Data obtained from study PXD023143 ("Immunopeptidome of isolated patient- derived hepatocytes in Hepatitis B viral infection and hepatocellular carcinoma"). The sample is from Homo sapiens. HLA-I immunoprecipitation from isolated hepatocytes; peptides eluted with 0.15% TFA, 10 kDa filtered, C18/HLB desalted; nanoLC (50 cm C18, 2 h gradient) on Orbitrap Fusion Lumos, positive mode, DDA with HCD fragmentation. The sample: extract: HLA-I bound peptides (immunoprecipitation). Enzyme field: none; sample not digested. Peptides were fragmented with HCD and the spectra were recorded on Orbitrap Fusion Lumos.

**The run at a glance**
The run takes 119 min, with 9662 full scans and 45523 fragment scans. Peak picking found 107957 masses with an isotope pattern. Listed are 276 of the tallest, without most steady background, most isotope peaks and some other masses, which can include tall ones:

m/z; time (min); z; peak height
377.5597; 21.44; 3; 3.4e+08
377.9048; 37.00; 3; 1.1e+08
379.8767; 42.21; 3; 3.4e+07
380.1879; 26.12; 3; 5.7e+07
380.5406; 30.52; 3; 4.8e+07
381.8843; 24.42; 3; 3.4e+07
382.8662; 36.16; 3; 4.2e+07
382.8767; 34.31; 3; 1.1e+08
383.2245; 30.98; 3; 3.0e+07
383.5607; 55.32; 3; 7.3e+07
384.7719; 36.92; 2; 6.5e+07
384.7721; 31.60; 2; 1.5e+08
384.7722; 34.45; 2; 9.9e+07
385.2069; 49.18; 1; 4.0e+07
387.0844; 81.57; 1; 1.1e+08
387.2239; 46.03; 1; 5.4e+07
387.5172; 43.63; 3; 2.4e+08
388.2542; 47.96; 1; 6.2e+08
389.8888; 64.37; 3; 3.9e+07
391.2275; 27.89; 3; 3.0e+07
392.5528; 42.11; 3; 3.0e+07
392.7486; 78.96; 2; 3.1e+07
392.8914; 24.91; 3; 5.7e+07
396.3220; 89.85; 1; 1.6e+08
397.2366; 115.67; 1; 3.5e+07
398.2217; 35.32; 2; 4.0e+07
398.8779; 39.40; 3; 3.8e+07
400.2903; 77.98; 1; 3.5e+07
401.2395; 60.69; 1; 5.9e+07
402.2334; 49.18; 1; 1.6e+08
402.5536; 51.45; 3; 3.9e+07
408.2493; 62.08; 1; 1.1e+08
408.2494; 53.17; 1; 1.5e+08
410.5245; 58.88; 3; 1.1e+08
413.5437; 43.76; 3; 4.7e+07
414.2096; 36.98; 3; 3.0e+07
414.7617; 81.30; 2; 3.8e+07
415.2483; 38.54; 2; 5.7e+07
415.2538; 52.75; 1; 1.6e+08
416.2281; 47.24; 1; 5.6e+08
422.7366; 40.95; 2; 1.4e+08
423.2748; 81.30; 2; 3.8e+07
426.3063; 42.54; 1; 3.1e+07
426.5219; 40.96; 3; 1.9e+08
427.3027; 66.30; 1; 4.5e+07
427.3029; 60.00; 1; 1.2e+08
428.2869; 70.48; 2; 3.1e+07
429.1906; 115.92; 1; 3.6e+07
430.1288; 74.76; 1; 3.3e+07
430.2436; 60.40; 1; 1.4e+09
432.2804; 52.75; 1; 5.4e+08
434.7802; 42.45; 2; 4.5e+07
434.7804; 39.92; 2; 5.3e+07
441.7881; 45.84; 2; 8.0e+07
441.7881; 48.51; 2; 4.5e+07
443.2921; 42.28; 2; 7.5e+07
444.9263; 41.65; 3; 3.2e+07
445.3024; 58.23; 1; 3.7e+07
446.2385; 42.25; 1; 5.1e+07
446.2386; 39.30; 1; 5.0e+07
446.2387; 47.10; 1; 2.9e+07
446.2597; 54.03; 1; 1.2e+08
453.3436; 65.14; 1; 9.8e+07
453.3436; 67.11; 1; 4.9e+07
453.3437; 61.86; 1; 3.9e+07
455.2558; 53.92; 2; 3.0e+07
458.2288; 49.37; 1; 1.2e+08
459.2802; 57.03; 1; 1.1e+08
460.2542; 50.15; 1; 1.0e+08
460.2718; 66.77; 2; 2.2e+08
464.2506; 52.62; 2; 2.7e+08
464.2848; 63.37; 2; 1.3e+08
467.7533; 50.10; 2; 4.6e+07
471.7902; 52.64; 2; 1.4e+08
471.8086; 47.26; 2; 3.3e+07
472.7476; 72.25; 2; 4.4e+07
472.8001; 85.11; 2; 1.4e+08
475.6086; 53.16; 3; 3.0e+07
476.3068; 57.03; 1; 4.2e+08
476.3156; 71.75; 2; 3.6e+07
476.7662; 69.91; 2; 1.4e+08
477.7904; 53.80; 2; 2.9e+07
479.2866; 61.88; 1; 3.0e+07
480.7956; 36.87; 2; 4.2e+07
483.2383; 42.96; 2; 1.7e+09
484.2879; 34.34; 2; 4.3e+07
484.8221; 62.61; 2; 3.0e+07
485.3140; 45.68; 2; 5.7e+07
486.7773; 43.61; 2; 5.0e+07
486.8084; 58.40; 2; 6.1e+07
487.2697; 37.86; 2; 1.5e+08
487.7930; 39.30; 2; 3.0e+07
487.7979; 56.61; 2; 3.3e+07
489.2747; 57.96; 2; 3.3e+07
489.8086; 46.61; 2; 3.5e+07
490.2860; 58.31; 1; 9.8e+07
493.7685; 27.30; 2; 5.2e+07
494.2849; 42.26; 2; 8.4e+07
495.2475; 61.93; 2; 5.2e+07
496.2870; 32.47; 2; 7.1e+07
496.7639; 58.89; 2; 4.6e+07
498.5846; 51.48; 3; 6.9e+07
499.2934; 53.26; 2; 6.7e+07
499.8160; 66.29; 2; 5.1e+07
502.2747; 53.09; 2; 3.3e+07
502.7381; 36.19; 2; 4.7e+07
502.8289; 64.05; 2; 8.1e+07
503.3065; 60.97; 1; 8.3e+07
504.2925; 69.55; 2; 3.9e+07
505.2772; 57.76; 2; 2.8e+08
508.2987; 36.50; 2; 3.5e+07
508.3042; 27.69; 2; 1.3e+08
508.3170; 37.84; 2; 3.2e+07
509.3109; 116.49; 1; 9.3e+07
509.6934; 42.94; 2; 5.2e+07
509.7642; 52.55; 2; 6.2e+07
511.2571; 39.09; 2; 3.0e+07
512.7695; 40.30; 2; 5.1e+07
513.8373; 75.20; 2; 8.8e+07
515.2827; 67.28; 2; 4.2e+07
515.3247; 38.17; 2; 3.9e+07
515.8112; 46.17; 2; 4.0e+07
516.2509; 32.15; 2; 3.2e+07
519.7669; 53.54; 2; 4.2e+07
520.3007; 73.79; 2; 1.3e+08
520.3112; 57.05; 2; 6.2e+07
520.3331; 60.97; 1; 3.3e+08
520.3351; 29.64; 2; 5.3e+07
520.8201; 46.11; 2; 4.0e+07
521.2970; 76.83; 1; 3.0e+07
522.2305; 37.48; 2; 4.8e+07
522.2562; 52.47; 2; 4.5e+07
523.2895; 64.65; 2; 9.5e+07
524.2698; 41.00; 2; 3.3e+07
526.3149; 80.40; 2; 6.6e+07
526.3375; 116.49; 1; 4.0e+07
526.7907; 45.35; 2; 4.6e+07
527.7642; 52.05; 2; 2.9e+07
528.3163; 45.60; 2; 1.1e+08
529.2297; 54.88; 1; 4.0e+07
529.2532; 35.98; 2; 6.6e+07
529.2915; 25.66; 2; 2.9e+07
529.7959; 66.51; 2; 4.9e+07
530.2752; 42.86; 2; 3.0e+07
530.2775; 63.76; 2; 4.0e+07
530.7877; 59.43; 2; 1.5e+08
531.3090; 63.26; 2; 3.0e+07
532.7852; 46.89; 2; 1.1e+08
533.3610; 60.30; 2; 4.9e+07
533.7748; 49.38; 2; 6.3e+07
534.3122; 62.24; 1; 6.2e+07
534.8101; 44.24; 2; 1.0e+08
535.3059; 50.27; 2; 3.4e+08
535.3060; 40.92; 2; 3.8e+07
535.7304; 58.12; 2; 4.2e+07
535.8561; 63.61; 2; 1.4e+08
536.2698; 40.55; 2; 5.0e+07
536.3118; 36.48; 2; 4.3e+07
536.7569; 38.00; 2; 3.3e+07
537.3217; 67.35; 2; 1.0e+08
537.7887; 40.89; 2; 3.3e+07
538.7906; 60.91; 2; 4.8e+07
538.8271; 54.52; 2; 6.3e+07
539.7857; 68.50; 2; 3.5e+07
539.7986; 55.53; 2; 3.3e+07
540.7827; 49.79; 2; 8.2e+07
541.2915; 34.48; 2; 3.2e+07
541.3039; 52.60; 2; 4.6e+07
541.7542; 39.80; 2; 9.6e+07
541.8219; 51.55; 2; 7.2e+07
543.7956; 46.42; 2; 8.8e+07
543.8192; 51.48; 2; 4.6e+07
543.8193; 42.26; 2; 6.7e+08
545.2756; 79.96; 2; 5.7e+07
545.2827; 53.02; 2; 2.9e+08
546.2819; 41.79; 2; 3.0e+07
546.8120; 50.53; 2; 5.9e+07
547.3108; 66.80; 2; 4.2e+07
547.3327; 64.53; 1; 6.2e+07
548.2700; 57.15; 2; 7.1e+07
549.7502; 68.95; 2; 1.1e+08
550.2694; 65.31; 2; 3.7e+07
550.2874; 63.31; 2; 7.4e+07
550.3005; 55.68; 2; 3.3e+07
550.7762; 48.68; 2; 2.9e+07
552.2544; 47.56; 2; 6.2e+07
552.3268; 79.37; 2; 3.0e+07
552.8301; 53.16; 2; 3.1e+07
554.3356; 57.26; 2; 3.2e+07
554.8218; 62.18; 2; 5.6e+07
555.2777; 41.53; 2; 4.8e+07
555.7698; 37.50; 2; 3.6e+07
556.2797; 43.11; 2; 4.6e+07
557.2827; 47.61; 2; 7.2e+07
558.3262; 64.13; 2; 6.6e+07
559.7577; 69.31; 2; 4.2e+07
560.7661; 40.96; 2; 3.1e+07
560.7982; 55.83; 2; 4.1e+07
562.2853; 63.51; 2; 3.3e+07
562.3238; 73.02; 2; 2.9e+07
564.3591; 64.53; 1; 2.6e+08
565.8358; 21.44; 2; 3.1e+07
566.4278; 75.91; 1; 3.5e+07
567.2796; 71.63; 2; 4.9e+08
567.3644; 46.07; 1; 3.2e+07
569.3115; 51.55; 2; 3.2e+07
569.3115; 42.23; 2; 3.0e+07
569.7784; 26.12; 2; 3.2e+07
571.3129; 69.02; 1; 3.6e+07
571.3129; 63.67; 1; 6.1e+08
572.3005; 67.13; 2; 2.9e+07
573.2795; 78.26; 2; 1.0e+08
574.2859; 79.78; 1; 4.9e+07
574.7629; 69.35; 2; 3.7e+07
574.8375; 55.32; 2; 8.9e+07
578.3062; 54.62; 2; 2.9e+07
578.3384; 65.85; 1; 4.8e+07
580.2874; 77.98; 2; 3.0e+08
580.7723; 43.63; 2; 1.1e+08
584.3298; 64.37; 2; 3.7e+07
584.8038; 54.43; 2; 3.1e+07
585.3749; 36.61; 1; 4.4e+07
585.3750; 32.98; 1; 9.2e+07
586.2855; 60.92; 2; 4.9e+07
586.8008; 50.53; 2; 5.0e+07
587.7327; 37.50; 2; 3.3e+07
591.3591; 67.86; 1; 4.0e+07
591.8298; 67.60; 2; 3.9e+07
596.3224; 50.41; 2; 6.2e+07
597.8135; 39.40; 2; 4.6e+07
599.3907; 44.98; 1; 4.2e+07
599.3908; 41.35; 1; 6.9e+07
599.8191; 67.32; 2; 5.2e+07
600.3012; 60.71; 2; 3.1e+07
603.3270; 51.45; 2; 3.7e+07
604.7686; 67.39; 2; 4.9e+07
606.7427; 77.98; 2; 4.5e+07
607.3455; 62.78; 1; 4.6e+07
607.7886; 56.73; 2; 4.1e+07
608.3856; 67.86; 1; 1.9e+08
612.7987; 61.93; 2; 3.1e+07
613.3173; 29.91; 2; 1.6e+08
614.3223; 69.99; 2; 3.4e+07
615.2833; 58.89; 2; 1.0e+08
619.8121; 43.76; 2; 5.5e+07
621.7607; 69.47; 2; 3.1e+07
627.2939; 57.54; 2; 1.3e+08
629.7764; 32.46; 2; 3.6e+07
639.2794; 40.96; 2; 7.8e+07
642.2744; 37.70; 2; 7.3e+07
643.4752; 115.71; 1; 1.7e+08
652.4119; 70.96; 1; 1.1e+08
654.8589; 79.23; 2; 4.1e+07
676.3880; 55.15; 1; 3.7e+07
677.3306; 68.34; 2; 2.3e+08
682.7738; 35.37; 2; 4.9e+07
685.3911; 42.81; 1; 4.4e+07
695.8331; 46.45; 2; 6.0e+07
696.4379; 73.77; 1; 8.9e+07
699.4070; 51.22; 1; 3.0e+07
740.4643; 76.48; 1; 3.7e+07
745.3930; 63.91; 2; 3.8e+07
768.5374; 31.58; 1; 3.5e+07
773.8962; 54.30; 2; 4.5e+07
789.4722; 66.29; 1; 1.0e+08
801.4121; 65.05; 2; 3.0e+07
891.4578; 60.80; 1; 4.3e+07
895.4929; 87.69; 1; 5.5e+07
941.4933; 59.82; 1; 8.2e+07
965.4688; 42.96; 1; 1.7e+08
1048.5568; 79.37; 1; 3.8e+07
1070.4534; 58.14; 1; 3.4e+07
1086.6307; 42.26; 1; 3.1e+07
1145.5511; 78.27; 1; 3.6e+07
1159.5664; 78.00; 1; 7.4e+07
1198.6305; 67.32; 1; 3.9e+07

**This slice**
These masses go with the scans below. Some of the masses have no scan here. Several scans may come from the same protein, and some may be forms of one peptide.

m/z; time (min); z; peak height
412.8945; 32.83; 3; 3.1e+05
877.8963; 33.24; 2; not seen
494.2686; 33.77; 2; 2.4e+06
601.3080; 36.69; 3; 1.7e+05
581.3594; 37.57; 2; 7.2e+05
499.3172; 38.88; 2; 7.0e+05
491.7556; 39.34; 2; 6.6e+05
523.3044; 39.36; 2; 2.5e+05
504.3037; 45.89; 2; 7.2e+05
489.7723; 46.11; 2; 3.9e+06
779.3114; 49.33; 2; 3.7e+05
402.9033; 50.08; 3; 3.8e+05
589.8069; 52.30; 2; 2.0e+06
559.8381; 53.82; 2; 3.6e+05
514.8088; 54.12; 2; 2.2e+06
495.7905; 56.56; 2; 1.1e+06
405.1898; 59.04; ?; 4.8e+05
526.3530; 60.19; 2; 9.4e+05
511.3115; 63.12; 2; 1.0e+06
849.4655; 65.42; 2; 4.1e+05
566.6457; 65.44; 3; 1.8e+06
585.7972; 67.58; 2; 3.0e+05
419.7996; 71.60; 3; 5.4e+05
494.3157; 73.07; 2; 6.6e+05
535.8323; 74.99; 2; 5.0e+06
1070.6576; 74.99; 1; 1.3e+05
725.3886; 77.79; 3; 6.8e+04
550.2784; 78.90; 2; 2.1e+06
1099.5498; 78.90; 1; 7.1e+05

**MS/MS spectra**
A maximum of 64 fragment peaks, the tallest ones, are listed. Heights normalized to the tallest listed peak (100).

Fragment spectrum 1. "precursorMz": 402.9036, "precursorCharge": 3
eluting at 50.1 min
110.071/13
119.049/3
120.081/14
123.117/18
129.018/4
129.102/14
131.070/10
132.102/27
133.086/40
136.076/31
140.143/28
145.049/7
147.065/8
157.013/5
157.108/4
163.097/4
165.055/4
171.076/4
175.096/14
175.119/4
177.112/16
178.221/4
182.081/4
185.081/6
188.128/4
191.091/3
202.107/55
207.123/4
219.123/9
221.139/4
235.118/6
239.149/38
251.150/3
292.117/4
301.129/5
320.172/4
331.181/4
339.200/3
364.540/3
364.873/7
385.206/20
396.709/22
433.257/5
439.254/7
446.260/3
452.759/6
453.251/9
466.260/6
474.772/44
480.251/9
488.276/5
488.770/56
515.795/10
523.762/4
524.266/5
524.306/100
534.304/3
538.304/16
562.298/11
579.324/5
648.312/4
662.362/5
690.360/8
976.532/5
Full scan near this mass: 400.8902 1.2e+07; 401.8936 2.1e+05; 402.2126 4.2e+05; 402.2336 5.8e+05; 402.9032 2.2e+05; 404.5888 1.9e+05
Match: RQYSTRLAVL [80%]
From: Ragulator complex protein LAMTOR1 (LAMTOR1, Q6IAA8), if the peptide is right
Marked peaks: 132.102 y1 +L, 396.709 b6 2+, 453.251 b7 2+ +L, 976.532 b8 +A, 488.770 b8 2+, 538.304 b9 2+ +V, 480.251 b8-NH3 2+, 136.076 imm. Y

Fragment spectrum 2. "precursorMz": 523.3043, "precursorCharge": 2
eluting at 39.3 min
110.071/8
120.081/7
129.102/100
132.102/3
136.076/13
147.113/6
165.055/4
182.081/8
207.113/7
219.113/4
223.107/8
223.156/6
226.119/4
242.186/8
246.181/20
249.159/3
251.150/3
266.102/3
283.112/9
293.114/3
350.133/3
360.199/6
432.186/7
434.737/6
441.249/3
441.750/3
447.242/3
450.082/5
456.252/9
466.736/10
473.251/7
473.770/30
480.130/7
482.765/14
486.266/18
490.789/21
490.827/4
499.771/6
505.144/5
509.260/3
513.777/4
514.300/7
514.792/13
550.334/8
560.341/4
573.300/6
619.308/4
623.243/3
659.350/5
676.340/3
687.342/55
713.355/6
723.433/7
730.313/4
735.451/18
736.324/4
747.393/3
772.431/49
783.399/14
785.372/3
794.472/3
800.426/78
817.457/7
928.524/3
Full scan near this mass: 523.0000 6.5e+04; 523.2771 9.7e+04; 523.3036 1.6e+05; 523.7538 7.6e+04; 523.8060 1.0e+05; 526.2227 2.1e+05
Match: RLTDSNLKV [99%]
From: PHD finger protein 3 (PHF3, Q92576)
Marked peaks: 246.181 y2 +KV, 560.341 y5 +SNL, 486.266 b4, 573.300 b5 +S, 687.342 b6 +N, 800.426 b7 +L, 928.524 b8 +K, 783.399 b7-NH3, 456.252 b8-NH3 2+, 659.350 a6, 772.431 a7, 514.300 p-H2O 2+, 514.792 p-NH3 2+

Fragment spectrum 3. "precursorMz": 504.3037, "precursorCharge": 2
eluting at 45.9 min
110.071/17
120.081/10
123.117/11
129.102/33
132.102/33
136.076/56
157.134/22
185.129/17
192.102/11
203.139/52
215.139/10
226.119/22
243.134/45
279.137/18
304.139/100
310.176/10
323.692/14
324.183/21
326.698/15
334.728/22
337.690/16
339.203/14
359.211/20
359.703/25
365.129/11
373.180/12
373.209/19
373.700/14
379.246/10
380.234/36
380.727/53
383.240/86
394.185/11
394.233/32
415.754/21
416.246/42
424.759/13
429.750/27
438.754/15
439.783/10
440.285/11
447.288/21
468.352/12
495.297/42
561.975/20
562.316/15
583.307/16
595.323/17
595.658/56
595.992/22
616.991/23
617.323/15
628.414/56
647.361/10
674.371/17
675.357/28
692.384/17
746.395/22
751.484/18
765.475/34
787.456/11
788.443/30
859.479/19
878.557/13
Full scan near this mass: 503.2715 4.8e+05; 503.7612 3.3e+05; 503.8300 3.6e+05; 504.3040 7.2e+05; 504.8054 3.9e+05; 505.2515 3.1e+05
Match: QQHKGIIAI [99%]
From: Unconventional myosin-Id (MYO1D, O94832)
Marked peaks: 132.102 y1 +I, 203.139 y2 +A, 751.484 y7, 394.185 b3 +QQH, 692.384 b6 +KGI, 438.754 b8 2+ +IA, 185.129 y2-H2O, 674.371 b6-H2O, 675.357 b6-NH3, 337.690 b6-H2O 2+, 787.456 b7-H2O, 788.443 b7-NH3, 394.233 b7-H2O 2+, 859.479 b8-NH3, 429.750 b8-H2O 2+, 495.297 p-H2O 2+, 110.071 imm. H

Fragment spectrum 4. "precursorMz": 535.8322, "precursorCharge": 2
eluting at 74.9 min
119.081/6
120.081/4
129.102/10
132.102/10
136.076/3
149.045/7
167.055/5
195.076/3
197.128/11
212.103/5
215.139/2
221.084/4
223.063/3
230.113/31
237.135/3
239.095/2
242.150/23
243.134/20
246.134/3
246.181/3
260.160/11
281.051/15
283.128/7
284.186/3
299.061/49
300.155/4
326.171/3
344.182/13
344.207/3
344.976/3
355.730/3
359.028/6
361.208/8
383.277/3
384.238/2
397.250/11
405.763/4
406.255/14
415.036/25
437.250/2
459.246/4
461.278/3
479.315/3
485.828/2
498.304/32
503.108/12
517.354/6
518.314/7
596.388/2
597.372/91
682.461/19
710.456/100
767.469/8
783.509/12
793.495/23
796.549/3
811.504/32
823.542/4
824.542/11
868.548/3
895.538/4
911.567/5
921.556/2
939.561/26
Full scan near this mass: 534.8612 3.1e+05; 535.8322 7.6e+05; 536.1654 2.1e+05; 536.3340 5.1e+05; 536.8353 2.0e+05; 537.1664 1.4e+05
Match: RIIDVITQI [99%]
From: B2 bradykinin receptor (BDKRB2, P30411)
Marked peaks: 132.102 y1 +I, 260.160 y2 +Q, 361.208 y3 +T, 383.277 b3 +RII, 498.304 b4 +D, 597.372 b5 +V, 710.456 b6 +I, 355.730 b6 2+, 811.504 b7 +T, 406.255 b7 2+, 939.561 b8 +Q, 242.150 y2-H2O, 243.134 y2-NH3, 344.182 y3-NH3, 793.495 b7-H2O, 397.250 b7-H2O 2+, 921.556 b8-H2O, 461.278 b8-H2O 2+, 682.461 a6, 783.509 a7, 911.567 a8, 197.128 int IT-H2O, 212.103 int TQ-H2O, 215.139 int IT, 230.113 int TQ

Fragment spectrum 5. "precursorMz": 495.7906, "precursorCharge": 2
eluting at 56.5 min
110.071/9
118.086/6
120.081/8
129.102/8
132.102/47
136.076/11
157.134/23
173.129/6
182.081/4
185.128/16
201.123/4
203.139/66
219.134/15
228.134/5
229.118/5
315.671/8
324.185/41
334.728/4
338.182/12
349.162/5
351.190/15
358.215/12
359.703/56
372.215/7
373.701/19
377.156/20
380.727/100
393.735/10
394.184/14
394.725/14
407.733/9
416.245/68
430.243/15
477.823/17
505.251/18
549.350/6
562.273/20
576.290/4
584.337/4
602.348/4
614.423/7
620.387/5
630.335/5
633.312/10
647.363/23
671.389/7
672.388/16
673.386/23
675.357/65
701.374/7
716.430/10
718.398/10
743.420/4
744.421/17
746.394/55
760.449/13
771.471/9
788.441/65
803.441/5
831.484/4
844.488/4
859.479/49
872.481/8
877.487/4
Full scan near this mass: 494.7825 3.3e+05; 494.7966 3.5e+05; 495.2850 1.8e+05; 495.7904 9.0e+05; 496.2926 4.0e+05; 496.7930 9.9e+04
Relative to scan 3, the neutral mass is about 17.03 Da lighter. Shared peaks include scan 3's y1 and y2. Shifted by that mass, divided by the ion's charge: that scan's b3 to 377.156, b6 to 675.357, b8 2+ to 430.243.
Match: [Gln->pyro-Glu]-QQHKGIIAI [99%]
From: Unconventional myosin-Id (MYO1D, O94832)
Marked peaks: 132.102 y1 +I, 203.139 y2 +A, 614.423 y6, 377.156 b3 +[Gln->pyro-Glu]-QQH, 505.251 b4 +K, 562.273 b5 +G, 675.357 b6 +I, 338.182 b6 2+, 788.441 b7 +I, 394.725 b7 2+, 859.479 b8 +A, 430.243 b8 2+, 185.128 y2-H2O, 349.162 a3, 647.363 a6, 760.449 a7, 831.484 a8, 110.071 imm. H

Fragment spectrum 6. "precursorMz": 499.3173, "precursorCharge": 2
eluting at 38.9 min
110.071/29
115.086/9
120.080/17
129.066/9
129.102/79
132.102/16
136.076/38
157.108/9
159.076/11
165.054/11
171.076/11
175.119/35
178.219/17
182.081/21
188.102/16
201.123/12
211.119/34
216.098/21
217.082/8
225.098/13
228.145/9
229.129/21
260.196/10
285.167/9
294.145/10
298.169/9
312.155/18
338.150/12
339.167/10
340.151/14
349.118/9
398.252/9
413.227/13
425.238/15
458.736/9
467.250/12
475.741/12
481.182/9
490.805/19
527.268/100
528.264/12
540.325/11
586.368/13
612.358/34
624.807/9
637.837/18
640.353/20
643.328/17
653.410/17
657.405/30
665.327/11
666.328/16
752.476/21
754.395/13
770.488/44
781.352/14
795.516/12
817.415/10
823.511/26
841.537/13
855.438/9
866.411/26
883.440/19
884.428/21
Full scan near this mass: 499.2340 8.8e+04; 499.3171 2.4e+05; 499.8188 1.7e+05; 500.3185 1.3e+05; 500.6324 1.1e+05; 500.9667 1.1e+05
Match: ARIAQLVAR [99%]
From: Tudor domain-containing protein 7 (TDRD7, Q8NHU6)
Marked peaks: 175.119 y1 +R, 586.368 y5, 657.405 y6 +A, 770.488 y7 +I, 228.145 b2 +AR, 540.325 b5 +IAQ, 653.410 b6 +L, 752.476 b7 +V, 823.511 b8 +A, 157.108 y1-H2O, 229.129 y2-NH3, 211.119 b2-NH3, 795.516 a8, 490.805 p-NH3 2+

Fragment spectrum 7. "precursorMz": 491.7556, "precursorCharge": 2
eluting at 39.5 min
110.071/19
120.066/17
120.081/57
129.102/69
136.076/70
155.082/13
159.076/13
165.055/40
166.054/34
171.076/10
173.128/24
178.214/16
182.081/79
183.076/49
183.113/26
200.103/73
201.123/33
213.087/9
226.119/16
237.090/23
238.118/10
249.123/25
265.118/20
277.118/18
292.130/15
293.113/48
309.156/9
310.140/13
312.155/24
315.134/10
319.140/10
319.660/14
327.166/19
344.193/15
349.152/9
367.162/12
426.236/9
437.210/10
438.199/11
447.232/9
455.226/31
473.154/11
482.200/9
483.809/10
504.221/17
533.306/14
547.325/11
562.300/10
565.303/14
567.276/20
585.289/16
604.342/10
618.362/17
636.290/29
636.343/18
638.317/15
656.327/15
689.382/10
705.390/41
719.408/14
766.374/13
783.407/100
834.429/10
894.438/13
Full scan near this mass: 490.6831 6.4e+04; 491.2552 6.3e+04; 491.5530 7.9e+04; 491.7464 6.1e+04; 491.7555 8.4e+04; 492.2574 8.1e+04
Match: AQFAKSLAM[Oxidation] [98%]
From: Sorting nexin-1 (SNX1, Q13596)
Marked peaks: 166.054 y1 +M[Oxidation], 237.090 y2 +A, 437.210 y4 +SL, 565.303 y5 +K, 636.343 y6 +A, 783.407 y7 +F, 200.103 b2 +AQ, 719.408 y7-CH4SO, 766.374 y7-NH3, 894.438 y8-NH3, 447.232 y8-H2O 2+, 183.076 b2-NH3, 120.081 imm. F

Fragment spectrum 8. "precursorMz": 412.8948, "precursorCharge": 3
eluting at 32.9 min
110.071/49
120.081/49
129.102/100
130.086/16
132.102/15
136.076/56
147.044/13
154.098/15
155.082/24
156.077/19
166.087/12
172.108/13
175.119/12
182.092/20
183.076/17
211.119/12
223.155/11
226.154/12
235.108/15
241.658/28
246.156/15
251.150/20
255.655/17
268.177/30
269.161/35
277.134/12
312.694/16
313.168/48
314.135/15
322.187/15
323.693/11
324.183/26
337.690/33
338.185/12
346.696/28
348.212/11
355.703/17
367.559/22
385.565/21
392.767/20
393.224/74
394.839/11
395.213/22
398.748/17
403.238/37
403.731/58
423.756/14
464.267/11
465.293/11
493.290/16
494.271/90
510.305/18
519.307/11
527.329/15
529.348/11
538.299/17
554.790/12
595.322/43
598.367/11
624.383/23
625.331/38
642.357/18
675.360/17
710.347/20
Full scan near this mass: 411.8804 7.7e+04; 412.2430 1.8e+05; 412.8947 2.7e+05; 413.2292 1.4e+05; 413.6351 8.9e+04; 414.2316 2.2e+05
Match: KRLEDTTARF [99%]
From: Protein AF-10 (MLLT10, P55197)
Marked peaks: 166.087 y1 +F, 322.187 y2 +R, 393.224 y3 +A, 494.271 y4 +T, 595.322 y5 +T, 710.347 y6 +D, 554.790 y9 2+ +RLE, 527.329 b4, 642.357 b5 +D, 268.177 b2-NH3, 510.305 b4-NH3, 255.655 b4-NH3 2+, 625.331 b5-NH3, 313.168 b5-NH3 2+, 120.081 imm. F

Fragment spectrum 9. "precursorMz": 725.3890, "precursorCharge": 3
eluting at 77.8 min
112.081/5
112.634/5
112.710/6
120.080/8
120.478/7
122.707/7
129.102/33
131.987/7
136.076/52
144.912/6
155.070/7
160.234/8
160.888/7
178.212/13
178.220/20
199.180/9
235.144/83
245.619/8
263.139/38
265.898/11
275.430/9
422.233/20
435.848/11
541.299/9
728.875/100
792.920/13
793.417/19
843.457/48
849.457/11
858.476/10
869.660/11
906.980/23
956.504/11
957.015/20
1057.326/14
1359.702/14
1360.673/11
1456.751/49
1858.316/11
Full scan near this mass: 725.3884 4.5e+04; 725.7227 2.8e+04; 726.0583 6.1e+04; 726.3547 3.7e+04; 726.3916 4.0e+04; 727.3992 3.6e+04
Match: VYVDLKPPFGGSAPSERLEL [90%]
From: Alpha-1B-glycoprotein (A1BG, P04217)
Marked peaks: 843.457 y7, 422.233 y7 2+, 1359.702 y13, 1456.751 y14 +P, 728.875 y14 2+, 792.920 y15 2+ +K, 849.457 y16 2+ +L, 906.980 y17 2+ +D, 956.504 y18 2+ +V, 263.139 b2 +VY, 235.144 a2, 120.080 imm. F, 136.076 imm. Y, 793.417 y15 2+ M+1

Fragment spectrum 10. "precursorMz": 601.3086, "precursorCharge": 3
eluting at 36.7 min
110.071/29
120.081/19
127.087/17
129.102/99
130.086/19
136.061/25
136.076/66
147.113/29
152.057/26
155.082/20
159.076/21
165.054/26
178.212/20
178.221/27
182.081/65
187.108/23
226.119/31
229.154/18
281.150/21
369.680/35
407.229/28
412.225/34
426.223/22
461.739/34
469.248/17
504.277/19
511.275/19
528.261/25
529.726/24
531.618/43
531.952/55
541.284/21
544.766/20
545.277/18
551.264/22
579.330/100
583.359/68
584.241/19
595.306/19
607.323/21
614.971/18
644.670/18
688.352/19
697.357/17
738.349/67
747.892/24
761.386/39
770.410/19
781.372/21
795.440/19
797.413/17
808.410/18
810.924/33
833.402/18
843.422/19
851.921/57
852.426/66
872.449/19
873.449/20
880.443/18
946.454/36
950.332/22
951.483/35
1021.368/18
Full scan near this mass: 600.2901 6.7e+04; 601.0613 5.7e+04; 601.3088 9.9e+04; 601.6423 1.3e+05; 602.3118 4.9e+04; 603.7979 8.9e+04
Match: VSEERHIAVEKDQVY [99%]
From: Tudor domain-containing protein 7 (TDRD7, Q8NHU6)
Marked peaks: 182.081 y1 +Y, 281.150 y2 +V, 781.372 y6, 880.443 y7 +V, 951.483 y8 +A, 808.410 y13 2+, 851.921 y14 2+ +S, 187.108 b2 +VS, 738.349 b6, 369.680 b6 2+, 426.223 b7 2+ +I, 461.739 b8 2+ +A, 511.275 b9 2+ +V, 697.357 b12 2+ +EKD, 761.386 b13 2+ +Q, 810.924 b14 2+ +V, 688.352 b12-H2O 2+, 595.306 p-H2O 3+, 110.071 imm. H, 136.076 imm. Y, 852.426 y14 2+ M+1

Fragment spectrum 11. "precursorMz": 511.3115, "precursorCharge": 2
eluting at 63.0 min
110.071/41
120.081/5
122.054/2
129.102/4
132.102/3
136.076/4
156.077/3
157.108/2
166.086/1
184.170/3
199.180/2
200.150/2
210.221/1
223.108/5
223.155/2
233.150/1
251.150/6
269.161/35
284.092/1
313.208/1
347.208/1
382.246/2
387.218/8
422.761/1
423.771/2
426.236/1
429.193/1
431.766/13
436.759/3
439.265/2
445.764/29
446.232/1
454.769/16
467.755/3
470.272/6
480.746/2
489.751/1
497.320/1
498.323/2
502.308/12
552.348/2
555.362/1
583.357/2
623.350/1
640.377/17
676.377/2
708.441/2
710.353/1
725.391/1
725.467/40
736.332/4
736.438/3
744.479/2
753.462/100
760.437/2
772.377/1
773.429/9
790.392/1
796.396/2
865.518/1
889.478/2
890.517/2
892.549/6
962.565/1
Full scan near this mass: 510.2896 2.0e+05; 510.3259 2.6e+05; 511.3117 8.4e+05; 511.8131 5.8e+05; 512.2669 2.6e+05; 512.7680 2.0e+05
Match: RLAELGLHL [99%]
From: Calcium-binding and coiled-coil domain-containing protein 1 (CALCOCO1, Q9P1Z2)
Marked peaks: 132.102 y1 +L, 269.161 y2 +H, 382.246 y3 +L, 439.265 y4 +G, 552.348 y5 +L, 865.518 y8 +LAE, 470.272 b4, 583.357 b5 +L, 640.377 b6 +G, 753.462 b7 +L, 890.517 b8 +H, 445.764 b8 2+, 251.150 y2-H2O, 623.350 b6-NH3, 736.438 b7-NH3, 436.759 b8-H2O 2+, 555.362 a5, 725.467 a7, 502.308 p-H2O 2+, 110.071 imm. H

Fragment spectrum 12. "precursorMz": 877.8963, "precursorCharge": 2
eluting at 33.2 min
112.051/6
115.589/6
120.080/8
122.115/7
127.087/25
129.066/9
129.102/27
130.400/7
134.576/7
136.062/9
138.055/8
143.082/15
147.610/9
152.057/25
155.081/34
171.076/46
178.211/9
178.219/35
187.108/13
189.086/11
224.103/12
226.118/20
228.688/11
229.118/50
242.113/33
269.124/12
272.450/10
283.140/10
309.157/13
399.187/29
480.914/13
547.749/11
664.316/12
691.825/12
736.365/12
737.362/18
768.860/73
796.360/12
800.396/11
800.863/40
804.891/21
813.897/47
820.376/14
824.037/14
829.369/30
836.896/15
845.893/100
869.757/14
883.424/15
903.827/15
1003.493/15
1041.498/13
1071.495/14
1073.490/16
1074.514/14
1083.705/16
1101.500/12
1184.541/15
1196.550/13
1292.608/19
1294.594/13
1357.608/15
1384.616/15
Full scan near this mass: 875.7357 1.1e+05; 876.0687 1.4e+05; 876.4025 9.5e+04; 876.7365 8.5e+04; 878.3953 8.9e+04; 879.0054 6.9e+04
Match: unassigned

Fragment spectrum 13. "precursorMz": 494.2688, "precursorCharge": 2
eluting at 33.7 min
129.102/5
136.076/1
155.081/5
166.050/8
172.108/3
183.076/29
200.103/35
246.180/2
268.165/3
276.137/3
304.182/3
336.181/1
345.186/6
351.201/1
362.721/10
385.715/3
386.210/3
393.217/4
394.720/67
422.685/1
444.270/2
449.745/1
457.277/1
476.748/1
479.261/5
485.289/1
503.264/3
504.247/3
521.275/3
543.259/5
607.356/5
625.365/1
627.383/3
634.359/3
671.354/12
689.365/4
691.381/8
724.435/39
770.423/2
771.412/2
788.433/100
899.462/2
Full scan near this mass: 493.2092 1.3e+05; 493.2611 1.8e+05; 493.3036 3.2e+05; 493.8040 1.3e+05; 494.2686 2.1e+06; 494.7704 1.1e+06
Match: AQPGIQM[Oxidation]KV [99%]
From: TBC1 domain family member 22A (TBC1D22A, Q8WUA7)
Marked peaks: 246.180 y2 +KV, 393.217 y3 +M[Oxidation], 521.275 y4 +Q, 634.359 y5 +I, 691.381 y6 +G, 788.433 y7 +P, 394.720 y7 2+, 200.103 b2 +AQ, 457.277 y4-CH4SO, 503.264 y4-H2O, 504.247 y4-NH3, 627.383 y6-CH4SO, 724.435 y7-CH4SO, 771.412 y7-NH3, 362.721 y7-CH4SO 2+, 386.210 y7-NH3 2+, 899.462 y8-NH3, 183.076 b2-NH3, 172.108 a2, 155.081 int PG, 268.165 int PGI, 276.137 int M[Oxidation]K, 543.259 int PGIQM[Oxidation], 671.354 int PGIQM[Oxidation]K

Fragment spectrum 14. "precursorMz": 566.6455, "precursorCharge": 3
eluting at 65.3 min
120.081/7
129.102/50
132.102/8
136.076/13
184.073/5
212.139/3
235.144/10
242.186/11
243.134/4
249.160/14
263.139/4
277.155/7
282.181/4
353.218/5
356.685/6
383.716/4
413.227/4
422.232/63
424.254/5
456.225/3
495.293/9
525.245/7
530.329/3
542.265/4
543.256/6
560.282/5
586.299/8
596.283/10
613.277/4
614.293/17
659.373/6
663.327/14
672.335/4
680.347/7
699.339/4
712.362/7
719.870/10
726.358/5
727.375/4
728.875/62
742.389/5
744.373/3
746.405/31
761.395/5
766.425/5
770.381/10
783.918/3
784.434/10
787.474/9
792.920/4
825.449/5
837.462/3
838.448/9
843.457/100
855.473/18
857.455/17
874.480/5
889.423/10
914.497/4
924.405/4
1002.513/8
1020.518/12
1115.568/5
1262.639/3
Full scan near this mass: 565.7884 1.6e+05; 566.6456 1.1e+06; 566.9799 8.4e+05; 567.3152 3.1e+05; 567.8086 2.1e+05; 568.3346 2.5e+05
Compared with scan 9, the neutral mass is about 476.23 Da lighter. Shared peaks include that scan's y7, y7 2+, y14 2+ and y15 2+.
Match: LKPPFGGSAPSERLEL [99%]
From: Alpha-1B-glycoprotein (A1BG, P04217)
Marked peaks: 132.102 y1 +L, 530.329 y4 +RLE, 659.373 y5 +E, 746.405 y6 +S, 843.457 y7 +P, 422.232 y7 2+, 914.497 y8 +A, 1115.568 y11 +GGS, 1262.639 y12 +F, 680.347 y13 2+ +P, 728.875 y14 2+ +P, 792.920 y15 2+ +K, 242.186 b2 +LK, 784.434 b8, 855.473 b9 +A, 783.918 b15 2+, 243.134 y2-H2O, 825.449 y7-H2O, 413.227 y7-H2O 2+, 719.870 y14-H2O 2+, 766.425 b8-H2O, 383.716 b8-H2O 2+, 837.462 b9-H2O, 838.448 b9-NH3, 456.225 int PPFGG, 543.256 int PPFGGS, 712.362 int PSERLE, 120.081 imm. F

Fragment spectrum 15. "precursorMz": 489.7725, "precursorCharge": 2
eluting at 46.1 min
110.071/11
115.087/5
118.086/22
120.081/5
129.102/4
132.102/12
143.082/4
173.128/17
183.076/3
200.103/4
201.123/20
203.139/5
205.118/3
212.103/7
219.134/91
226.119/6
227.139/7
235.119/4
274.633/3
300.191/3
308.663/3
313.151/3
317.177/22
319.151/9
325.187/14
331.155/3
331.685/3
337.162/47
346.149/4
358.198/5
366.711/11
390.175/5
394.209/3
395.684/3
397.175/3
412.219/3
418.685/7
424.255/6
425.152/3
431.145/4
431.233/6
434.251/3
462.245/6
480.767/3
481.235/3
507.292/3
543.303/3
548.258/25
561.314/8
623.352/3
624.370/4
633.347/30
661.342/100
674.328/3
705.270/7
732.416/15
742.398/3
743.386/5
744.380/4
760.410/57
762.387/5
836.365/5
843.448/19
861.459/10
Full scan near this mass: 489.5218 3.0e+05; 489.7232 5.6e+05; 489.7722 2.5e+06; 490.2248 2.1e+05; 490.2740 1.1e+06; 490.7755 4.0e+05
Match: AQHPNIVTV [99%]
From: Cyclin-dependent kinase 11A (CDK11A, Q9UQ88) (or a close relative)
Marked peaks: 118.086 y1 +V, 219.134 y2 +T, 200.103 b2 +AQ, 337.162 b3 +H, 548.258 b5 +PN, 274.633 b5 2+, 661.342 b6 +I, 760.410 b7 +V, 861.459 b8 +T, 431.233 b8 2+, 201.123 y2-H2O, 300.191 y3-H2O, 624.370 y6-H2O, 183.076 b2-NH3, 319.151 b3-H2O, 742.398 b7-H2O, 743.386 b7-NH3, 843.448 b8-H2O, 633.347 a6, 732.416 a7, 480.767 p-H2O 2+, 212.103 int PN, 235.119 int HP, 325.187 int PNI, 424.255 int PNIV, 462.245 int HPNI, 110.071 imm. H

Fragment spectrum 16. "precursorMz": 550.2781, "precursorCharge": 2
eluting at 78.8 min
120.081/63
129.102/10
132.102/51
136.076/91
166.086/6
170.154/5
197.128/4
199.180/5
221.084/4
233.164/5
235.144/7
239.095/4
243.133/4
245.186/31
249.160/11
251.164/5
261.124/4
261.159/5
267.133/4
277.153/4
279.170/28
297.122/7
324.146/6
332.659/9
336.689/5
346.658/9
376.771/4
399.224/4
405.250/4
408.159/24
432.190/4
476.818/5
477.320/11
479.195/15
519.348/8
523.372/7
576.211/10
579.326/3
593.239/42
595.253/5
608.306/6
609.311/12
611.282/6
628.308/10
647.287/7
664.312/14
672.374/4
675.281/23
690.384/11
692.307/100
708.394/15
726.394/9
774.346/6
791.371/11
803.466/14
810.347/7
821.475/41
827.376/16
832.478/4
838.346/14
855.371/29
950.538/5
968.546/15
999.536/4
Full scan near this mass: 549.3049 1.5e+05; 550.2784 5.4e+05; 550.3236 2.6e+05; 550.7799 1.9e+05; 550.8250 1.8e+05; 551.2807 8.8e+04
Match: PYM[Oxidation]ANVYLI [99%]
From: Procollagen-lysine,2-oxoglutarate 5-dioxygenase 2 (PLOD2, O00469)
Marked peaks: 132.102 y1 +I, 245.186 y2 +L, 261.124 b2 +PY, 408.159 b3 +M[Oxidation], 479.195 b4 +A, 593.239 b5 +N, 692.307 b6 +V, 855.371 b7 +Y, 576.211 b5-NH3, 628.308 b6-CH4SO, 675.281 b6-NH3, 791.371 b7-CH4SO, 838.346 b7-NH3, 664.312 a6, 827.376 a7, 249.160 int YL-CO, 277.153 int YL, 432.190 int M[Oxidation]ANV, 136.076 imm. Y
Apparently also in the isolation window: KYITTTLFL, charge 2, m/z 550.32; its peaks: 279.170 y2, 405.250 b3, 708.394 b6, 821.475 b7, 968.546 b8

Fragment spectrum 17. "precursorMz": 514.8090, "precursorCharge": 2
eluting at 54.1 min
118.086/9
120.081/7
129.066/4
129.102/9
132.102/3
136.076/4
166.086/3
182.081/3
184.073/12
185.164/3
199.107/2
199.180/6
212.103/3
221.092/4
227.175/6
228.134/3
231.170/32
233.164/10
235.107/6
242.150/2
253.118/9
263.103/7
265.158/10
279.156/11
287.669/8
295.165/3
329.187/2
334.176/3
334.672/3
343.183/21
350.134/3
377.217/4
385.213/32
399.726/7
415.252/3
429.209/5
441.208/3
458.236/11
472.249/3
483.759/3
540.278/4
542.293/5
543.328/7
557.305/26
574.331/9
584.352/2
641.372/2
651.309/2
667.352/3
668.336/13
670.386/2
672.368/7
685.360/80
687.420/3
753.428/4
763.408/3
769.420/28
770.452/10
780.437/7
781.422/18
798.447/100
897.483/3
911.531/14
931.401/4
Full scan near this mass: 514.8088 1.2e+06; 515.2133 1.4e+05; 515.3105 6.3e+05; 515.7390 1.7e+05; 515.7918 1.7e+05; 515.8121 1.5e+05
Match: KQSNVQILV [99%]
From: POZ-, AT hook-, and zinc finger-containing protein 1 (PATZ1, Q9HBE1)
Marked peaks: 118.086 y1 +V, 231.170 y2 +L, 458.236 b4, 557.305 b5 +V, 279.156 b5 2+, 685.360 b6 +Q, 343.183 b6 2+, 798.447 b7 +I, 399.726 b7 2+, 911.531 b8 +L, 441.208 b4-NH3, 540.278 b5-NH3, 667.352 b6-H2O, 668.336 b6-NH3, 334.176 b6-H2O 2+, 334.672 b6-NH3 2+, 780.437 b7-H2O, 781.422 b7-NH3, 770.452 a7, 199.180 int IL-CO, 227.175 int IL, 228.134 int VQ, 242.150 int QI, 429.209 int QSNV

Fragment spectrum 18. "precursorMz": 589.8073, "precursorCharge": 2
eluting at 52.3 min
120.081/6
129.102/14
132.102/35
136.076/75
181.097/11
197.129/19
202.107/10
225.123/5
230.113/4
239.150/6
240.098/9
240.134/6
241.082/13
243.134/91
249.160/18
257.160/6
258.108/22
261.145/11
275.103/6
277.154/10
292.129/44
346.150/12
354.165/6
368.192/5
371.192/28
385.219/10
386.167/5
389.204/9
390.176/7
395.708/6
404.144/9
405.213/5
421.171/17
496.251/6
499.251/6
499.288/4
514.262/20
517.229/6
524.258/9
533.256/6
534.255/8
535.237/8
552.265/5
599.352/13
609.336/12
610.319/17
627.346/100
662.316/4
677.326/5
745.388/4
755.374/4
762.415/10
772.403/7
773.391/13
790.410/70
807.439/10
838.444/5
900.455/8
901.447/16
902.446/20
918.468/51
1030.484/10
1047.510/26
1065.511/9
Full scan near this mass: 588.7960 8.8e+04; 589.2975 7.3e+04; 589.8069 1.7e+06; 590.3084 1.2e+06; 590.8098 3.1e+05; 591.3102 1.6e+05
Match: KQQEIYQEL [99%]
From: CD209 antigen (CD209, Q9NNX6)
Marked peaks: 132.102 y1 +L, 261.145 y2 +E, 389.204 y3 +Q, 552.265 y4 +Y, 257.160 b2 +KQ, 385.219 b3 +Q, 514.262 b4 +E, 627.346 b5 +I, 790.410 b6 +Y, 395.708 b6 2+, 918.468 b7 +Q, 1047.510 b8 +E, 524.258 b8 2+, 243.134 y2-H2O, 371.192 y3-H2O, 534.255 y4-H2O, 535.237 y4-NH3, 239.150 b2-H2O, 240.134 b2-NH3, 368.192 b3-NH3, 496.251 b4-H2O, 609.336 b5-H2O, 610.319 b5-NH3, 772.403 b6-H2O, 900.455 b7-H2O, 901.447 b7-NH3, 1030.484 b8-NH3, 599.352 a5, 762.415 a6, 230.113 int QE-CO, 240.098 int QE-H2O, 249.160 int IY-CO, 258.108 int QE, 277.154 int IY, 292.129 int YQ, 386.167 int QQE, 405.213 int IYQ, 421.171 int YQE, 499.251 int QQEI, 136.076 imm. Y

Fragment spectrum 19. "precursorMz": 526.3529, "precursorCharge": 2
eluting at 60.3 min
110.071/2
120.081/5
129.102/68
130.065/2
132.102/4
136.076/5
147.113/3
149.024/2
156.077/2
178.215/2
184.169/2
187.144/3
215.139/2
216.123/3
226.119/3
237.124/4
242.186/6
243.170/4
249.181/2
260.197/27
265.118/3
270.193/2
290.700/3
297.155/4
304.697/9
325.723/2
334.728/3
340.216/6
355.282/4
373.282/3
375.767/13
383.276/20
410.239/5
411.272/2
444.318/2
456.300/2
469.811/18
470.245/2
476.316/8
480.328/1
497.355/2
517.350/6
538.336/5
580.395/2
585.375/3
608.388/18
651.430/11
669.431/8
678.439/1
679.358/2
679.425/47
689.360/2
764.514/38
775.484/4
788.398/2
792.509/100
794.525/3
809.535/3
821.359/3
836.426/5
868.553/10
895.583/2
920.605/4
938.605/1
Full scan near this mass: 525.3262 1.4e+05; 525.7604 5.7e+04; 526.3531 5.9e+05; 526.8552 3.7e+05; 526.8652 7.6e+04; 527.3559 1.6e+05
Match: RLIPQALKI [99%]
From: Metalloendopeptidase OMA1, mitochondrial (OMA1, Q96E52)
Marked peaks: 132.102 y1 +I, 260.197 y2 +K, 373.282 y3 +L, 444.318 y4 +A, 669.431 y6 +PQ, 270.193 b2 +RL, 383.276 b3 +I, 480.328 b4 +P, 608.388 b5 +Q, 304.697 b5 2+, 679.425 b6 +A, 340.216 b6 2+, 792.509 b7 +L, 920.605 b8 +K, 242.186 y2-H2O, 243.170 y2-NH3, 775.484 b7-NH3, 355.282 a3, 580.395 a5, 651.430 a6, 764.514 a7, 517.350 p-H2O 2+, 226.119 int PQ, 297.155 int PQA, 410.239 int IPQA, 538.336 int PQALK

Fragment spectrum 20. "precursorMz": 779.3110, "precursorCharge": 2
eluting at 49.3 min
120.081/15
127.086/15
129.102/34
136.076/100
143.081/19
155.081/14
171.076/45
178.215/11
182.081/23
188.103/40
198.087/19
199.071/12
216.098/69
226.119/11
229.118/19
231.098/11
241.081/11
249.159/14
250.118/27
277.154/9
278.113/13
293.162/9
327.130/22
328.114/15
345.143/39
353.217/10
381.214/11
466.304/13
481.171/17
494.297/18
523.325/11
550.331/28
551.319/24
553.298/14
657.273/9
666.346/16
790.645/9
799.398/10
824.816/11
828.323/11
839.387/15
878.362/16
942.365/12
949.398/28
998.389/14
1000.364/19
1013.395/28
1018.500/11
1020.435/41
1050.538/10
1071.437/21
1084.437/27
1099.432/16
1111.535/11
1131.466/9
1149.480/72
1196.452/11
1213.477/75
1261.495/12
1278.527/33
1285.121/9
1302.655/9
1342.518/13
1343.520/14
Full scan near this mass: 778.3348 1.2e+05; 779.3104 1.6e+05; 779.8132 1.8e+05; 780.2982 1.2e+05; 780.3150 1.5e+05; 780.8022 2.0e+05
Match: none found

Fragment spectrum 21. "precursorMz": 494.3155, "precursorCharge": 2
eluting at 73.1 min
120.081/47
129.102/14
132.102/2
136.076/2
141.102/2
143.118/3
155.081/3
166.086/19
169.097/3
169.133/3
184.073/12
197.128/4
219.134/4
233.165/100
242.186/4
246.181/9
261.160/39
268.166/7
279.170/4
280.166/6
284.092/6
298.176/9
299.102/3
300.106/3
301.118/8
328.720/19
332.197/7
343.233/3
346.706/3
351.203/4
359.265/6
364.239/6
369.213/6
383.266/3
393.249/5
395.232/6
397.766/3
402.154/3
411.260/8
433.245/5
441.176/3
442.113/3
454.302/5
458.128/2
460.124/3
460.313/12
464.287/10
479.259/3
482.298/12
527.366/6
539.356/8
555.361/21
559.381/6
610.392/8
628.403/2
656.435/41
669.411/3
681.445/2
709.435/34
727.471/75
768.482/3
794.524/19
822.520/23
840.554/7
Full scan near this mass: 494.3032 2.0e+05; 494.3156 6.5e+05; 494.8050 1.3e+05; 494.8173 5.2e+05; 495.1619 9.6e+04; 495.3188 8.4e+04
Match: FIAPVTLKV [99%]
From: Procollagen-lysine,2-oxoglutarate 5-dioxygenase 2 (PLOD2, O00469)
Marked peaks: 246.181 y2 +KV, 359.265 y3 +L, 460.313 y4 +T, 559.381 y5 +V, 656.435 y6 +P, 328.720 y6 2+, 727.471 y7 +A, 364.239 y7 2+, 840.554 y8 +I, 261.160 b2 +FI, 332.197 b3 +A, 233.165 a2, 141.102 int AP-CO, 169.097 int AP, 169.133 int PV-CO, 197.128 int PV, 242.186 int LK, 268.166 int APV, 280.166 int PVT-H2O, 298.176 int PVT, 343.233 int TLK, 369.213 int APVT, 411.260 int PVTL, 539.356 int PVTLK, 120.081 imm. F
Apparently also in the isolation window: LRTLAPGLF, charge 2, m/z 494.30; its peaks: 166.086 y1, 279.170 y2, 433.245 y4, 555.361 b5, 709.435 b7, 822.520 b8

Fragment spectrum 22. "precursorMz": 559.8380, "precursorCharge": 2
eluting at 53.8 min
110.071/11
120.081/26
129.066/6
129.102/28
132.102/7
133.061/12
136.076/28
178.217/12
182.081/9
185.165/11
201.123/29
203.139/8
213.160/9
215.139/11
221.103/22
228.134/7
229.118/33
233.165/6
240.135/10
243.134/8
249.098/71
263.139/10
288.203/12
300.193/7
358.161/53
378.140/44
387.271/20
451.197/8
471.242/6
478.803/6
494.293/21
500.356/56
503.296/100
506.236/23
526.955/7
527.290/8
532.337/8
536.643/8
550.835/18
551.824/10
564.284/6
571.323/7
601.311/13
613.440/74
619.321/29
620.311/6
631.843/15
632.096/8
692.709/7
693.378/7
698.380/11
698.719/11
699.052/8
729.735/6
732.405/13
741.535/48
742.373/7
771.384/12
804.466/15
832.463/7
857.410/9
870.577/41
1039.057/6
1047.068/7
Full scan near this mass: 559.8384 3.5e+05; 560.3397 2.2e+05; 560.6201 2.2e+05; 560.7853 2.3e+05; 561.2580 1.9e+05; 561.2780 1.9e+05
Match: [Gln->pyro-Glu]-QHEKLIVRI [99%]
From: SWI/SNF-related matrix-associated actin-dependent regulator of chromatin subfamily E member 1-related (HMG20B, Q9P0W2)
Marked peaks: 132.102 y1 +I, 288.203 y2 +R, 387.271 y3 +V, 500.356 y4 +I, 613.440 y5 +L, 741.535 y6 +K, 870.577 y7 +E, 249.098 b2 +[Gln->pyro-Glu]-QH, 378.140 b3 +E, 506.236 b4 +K, 619.321 b5 +L, 732.405 b6 +I, 494.293 b8 2+ +VR, 601.311 b5-H2O, 221.103 a2, 550.835 p-H2O 2+, 185.165 int IV-CO, 213.160 int IV, 110.071 imm. H

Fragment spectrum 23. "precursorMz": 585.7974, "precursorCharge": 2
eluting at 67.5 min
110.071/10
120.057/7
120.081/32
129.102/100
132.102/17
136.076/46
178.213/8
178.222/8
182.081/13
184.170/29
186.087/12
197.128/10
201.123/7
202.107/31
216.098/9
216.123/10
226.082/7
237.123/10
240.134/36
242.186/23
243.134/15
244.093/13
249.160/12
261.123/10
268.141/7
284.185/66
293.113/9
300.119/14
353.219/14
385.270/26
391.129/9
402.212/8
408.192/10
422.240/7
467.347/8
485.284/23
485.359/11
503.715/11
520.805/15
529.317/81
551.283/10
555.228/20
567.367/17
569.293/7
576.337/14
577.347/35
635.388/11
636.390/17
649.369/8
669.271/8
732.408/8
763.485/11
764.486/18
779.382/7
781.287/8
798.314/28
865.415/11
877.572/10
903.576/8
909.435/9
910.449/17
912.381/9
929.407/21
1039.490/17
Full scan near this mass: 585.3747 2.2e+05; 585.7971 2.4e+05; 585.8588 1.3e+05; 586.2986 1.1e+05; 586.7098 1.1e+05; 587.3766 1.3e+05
Match: KLPYFM[Oxidation]NEL [99%]
From: Testis-expressed protein 2 (TEX2, Q8IWB9)
Marked peaks: 132.102 y1 +L, 929.407 y7, 242.186 b2 +KL, 649.369 b5 +PYF, 910.449 b7 +M[Oxidation]N, 1039.490 b8 +E, 243.134 y2-H2O, 912.381 y7-NH3, 732.408 b6-CH4SO, 779.382 b6-NH3, 391.129 int M[Oxidation]NE, 408.192 int PYF, 555.228 int PYFM[Oxidation], 669.271 int PYFM[Oxidation]N, 798.314 int PYFM[Oxidation]NE, 120.081 imm. F, 136.076 imm. Y

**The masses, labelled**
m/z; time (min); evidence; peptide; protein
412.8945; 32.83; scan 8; KRLEDTTARF; MLLT10
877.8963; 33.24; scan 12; not assigned; -
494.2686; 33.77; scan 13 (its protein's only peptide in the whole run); AQPGIQM[Oxidation]KV; TBC1D22A (rests on one peptide)
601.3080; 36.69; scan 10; VSEERHIAVEKDQVY; TDRD7
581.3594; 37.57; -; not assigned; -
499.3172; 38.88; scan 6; ARIAQLVAR; TDRD7
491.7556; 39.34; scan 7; AQFAKSLAM[Oxidation]; SNX1
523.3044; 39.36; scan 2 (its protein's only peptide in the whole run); RLTDSNLKV; PHF3 (rests on one peptide)
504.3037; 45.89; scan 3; QQHKGIIAI; MYO1D
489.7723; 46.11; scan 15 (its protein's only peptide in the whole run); AQHPNIVTV; CDK11A (or a close relative) (rests on one peptide)
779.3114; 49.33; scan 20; not assigned; -
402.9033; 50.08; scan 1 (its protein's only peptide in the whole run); RQYSTRLAVL (uncertain); LAMTOR1, if the peptide is right (rests on one peptide)
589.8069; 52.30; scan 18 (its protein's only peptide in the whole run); KQQEIYQEL; CD209 (rests on one peptide)
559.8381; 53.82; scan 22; [Gln->pyro-Glu]-QHEKLIVRI; HMG20B
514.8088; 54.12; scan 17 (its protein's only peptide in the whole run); KQSNVQILV; PATZ1 (rests on one peptide)
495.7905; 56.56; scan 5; [Gln->pyro-Glu]-QQHKGIIAI; MYO1D
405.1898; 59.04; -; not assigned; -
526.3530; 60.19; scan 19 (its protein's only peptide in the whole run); RLIPQALKI; OMA1 (rests on one peptide)
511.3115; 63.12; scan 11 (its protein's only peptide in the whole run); RLAELGLHL; CALCOCO1 (rests on one peptide)
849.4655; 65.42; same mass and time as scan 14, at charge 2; LKPPFGGSAPSERLEL; A1BG
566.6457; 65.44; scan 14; LKPPFGGSAPSERLEL; A1BG
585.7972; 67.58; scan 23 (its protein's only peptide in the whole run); KLPYFM[Oxidation]NEL; TEX2 (rests on one peptide)
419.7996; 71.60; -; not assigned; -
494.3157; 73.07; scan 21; FIAPVTLKV; PLOD2
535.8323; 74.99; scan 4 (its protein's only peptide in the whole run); RIIDVITQI; BDKRB2 (rests on one peptide)
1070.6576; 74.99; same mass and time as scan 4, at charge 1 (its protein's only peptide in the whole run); RIIDVITQI; BDKRB2 (rests on one peptide)
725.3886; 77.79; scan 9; VYVDLKPPFGGSAPSERLEL; A1BG
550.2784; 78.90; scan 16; PYM[Oxidation]ANVYLI; PLOD2
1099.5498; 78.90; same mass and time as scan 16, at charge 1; PYM[Oxidation]ANVYLI; PLOD2

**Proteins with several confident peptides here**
- Scans 6 and 10: 2 peptides of Tudor domain-containing protein 7 (TDRD7, Q8NHU6). These scans cover residues 81-89 and 951-965 of its 1098 residues.
- Scans 9 and 14: 2 peptides of Alpha-1B-glycoprotein (A1BG, P04217). These scans cover residues 375-394 of its 495 residues.
- Scans 16 and 21: 2 peptides of Procollagen-lysine,2-oxoglutarate 5-dioxygenase 2 (PLOD2, O00469). These scans cover residues 459-467 and 629-637 of its 737 residues.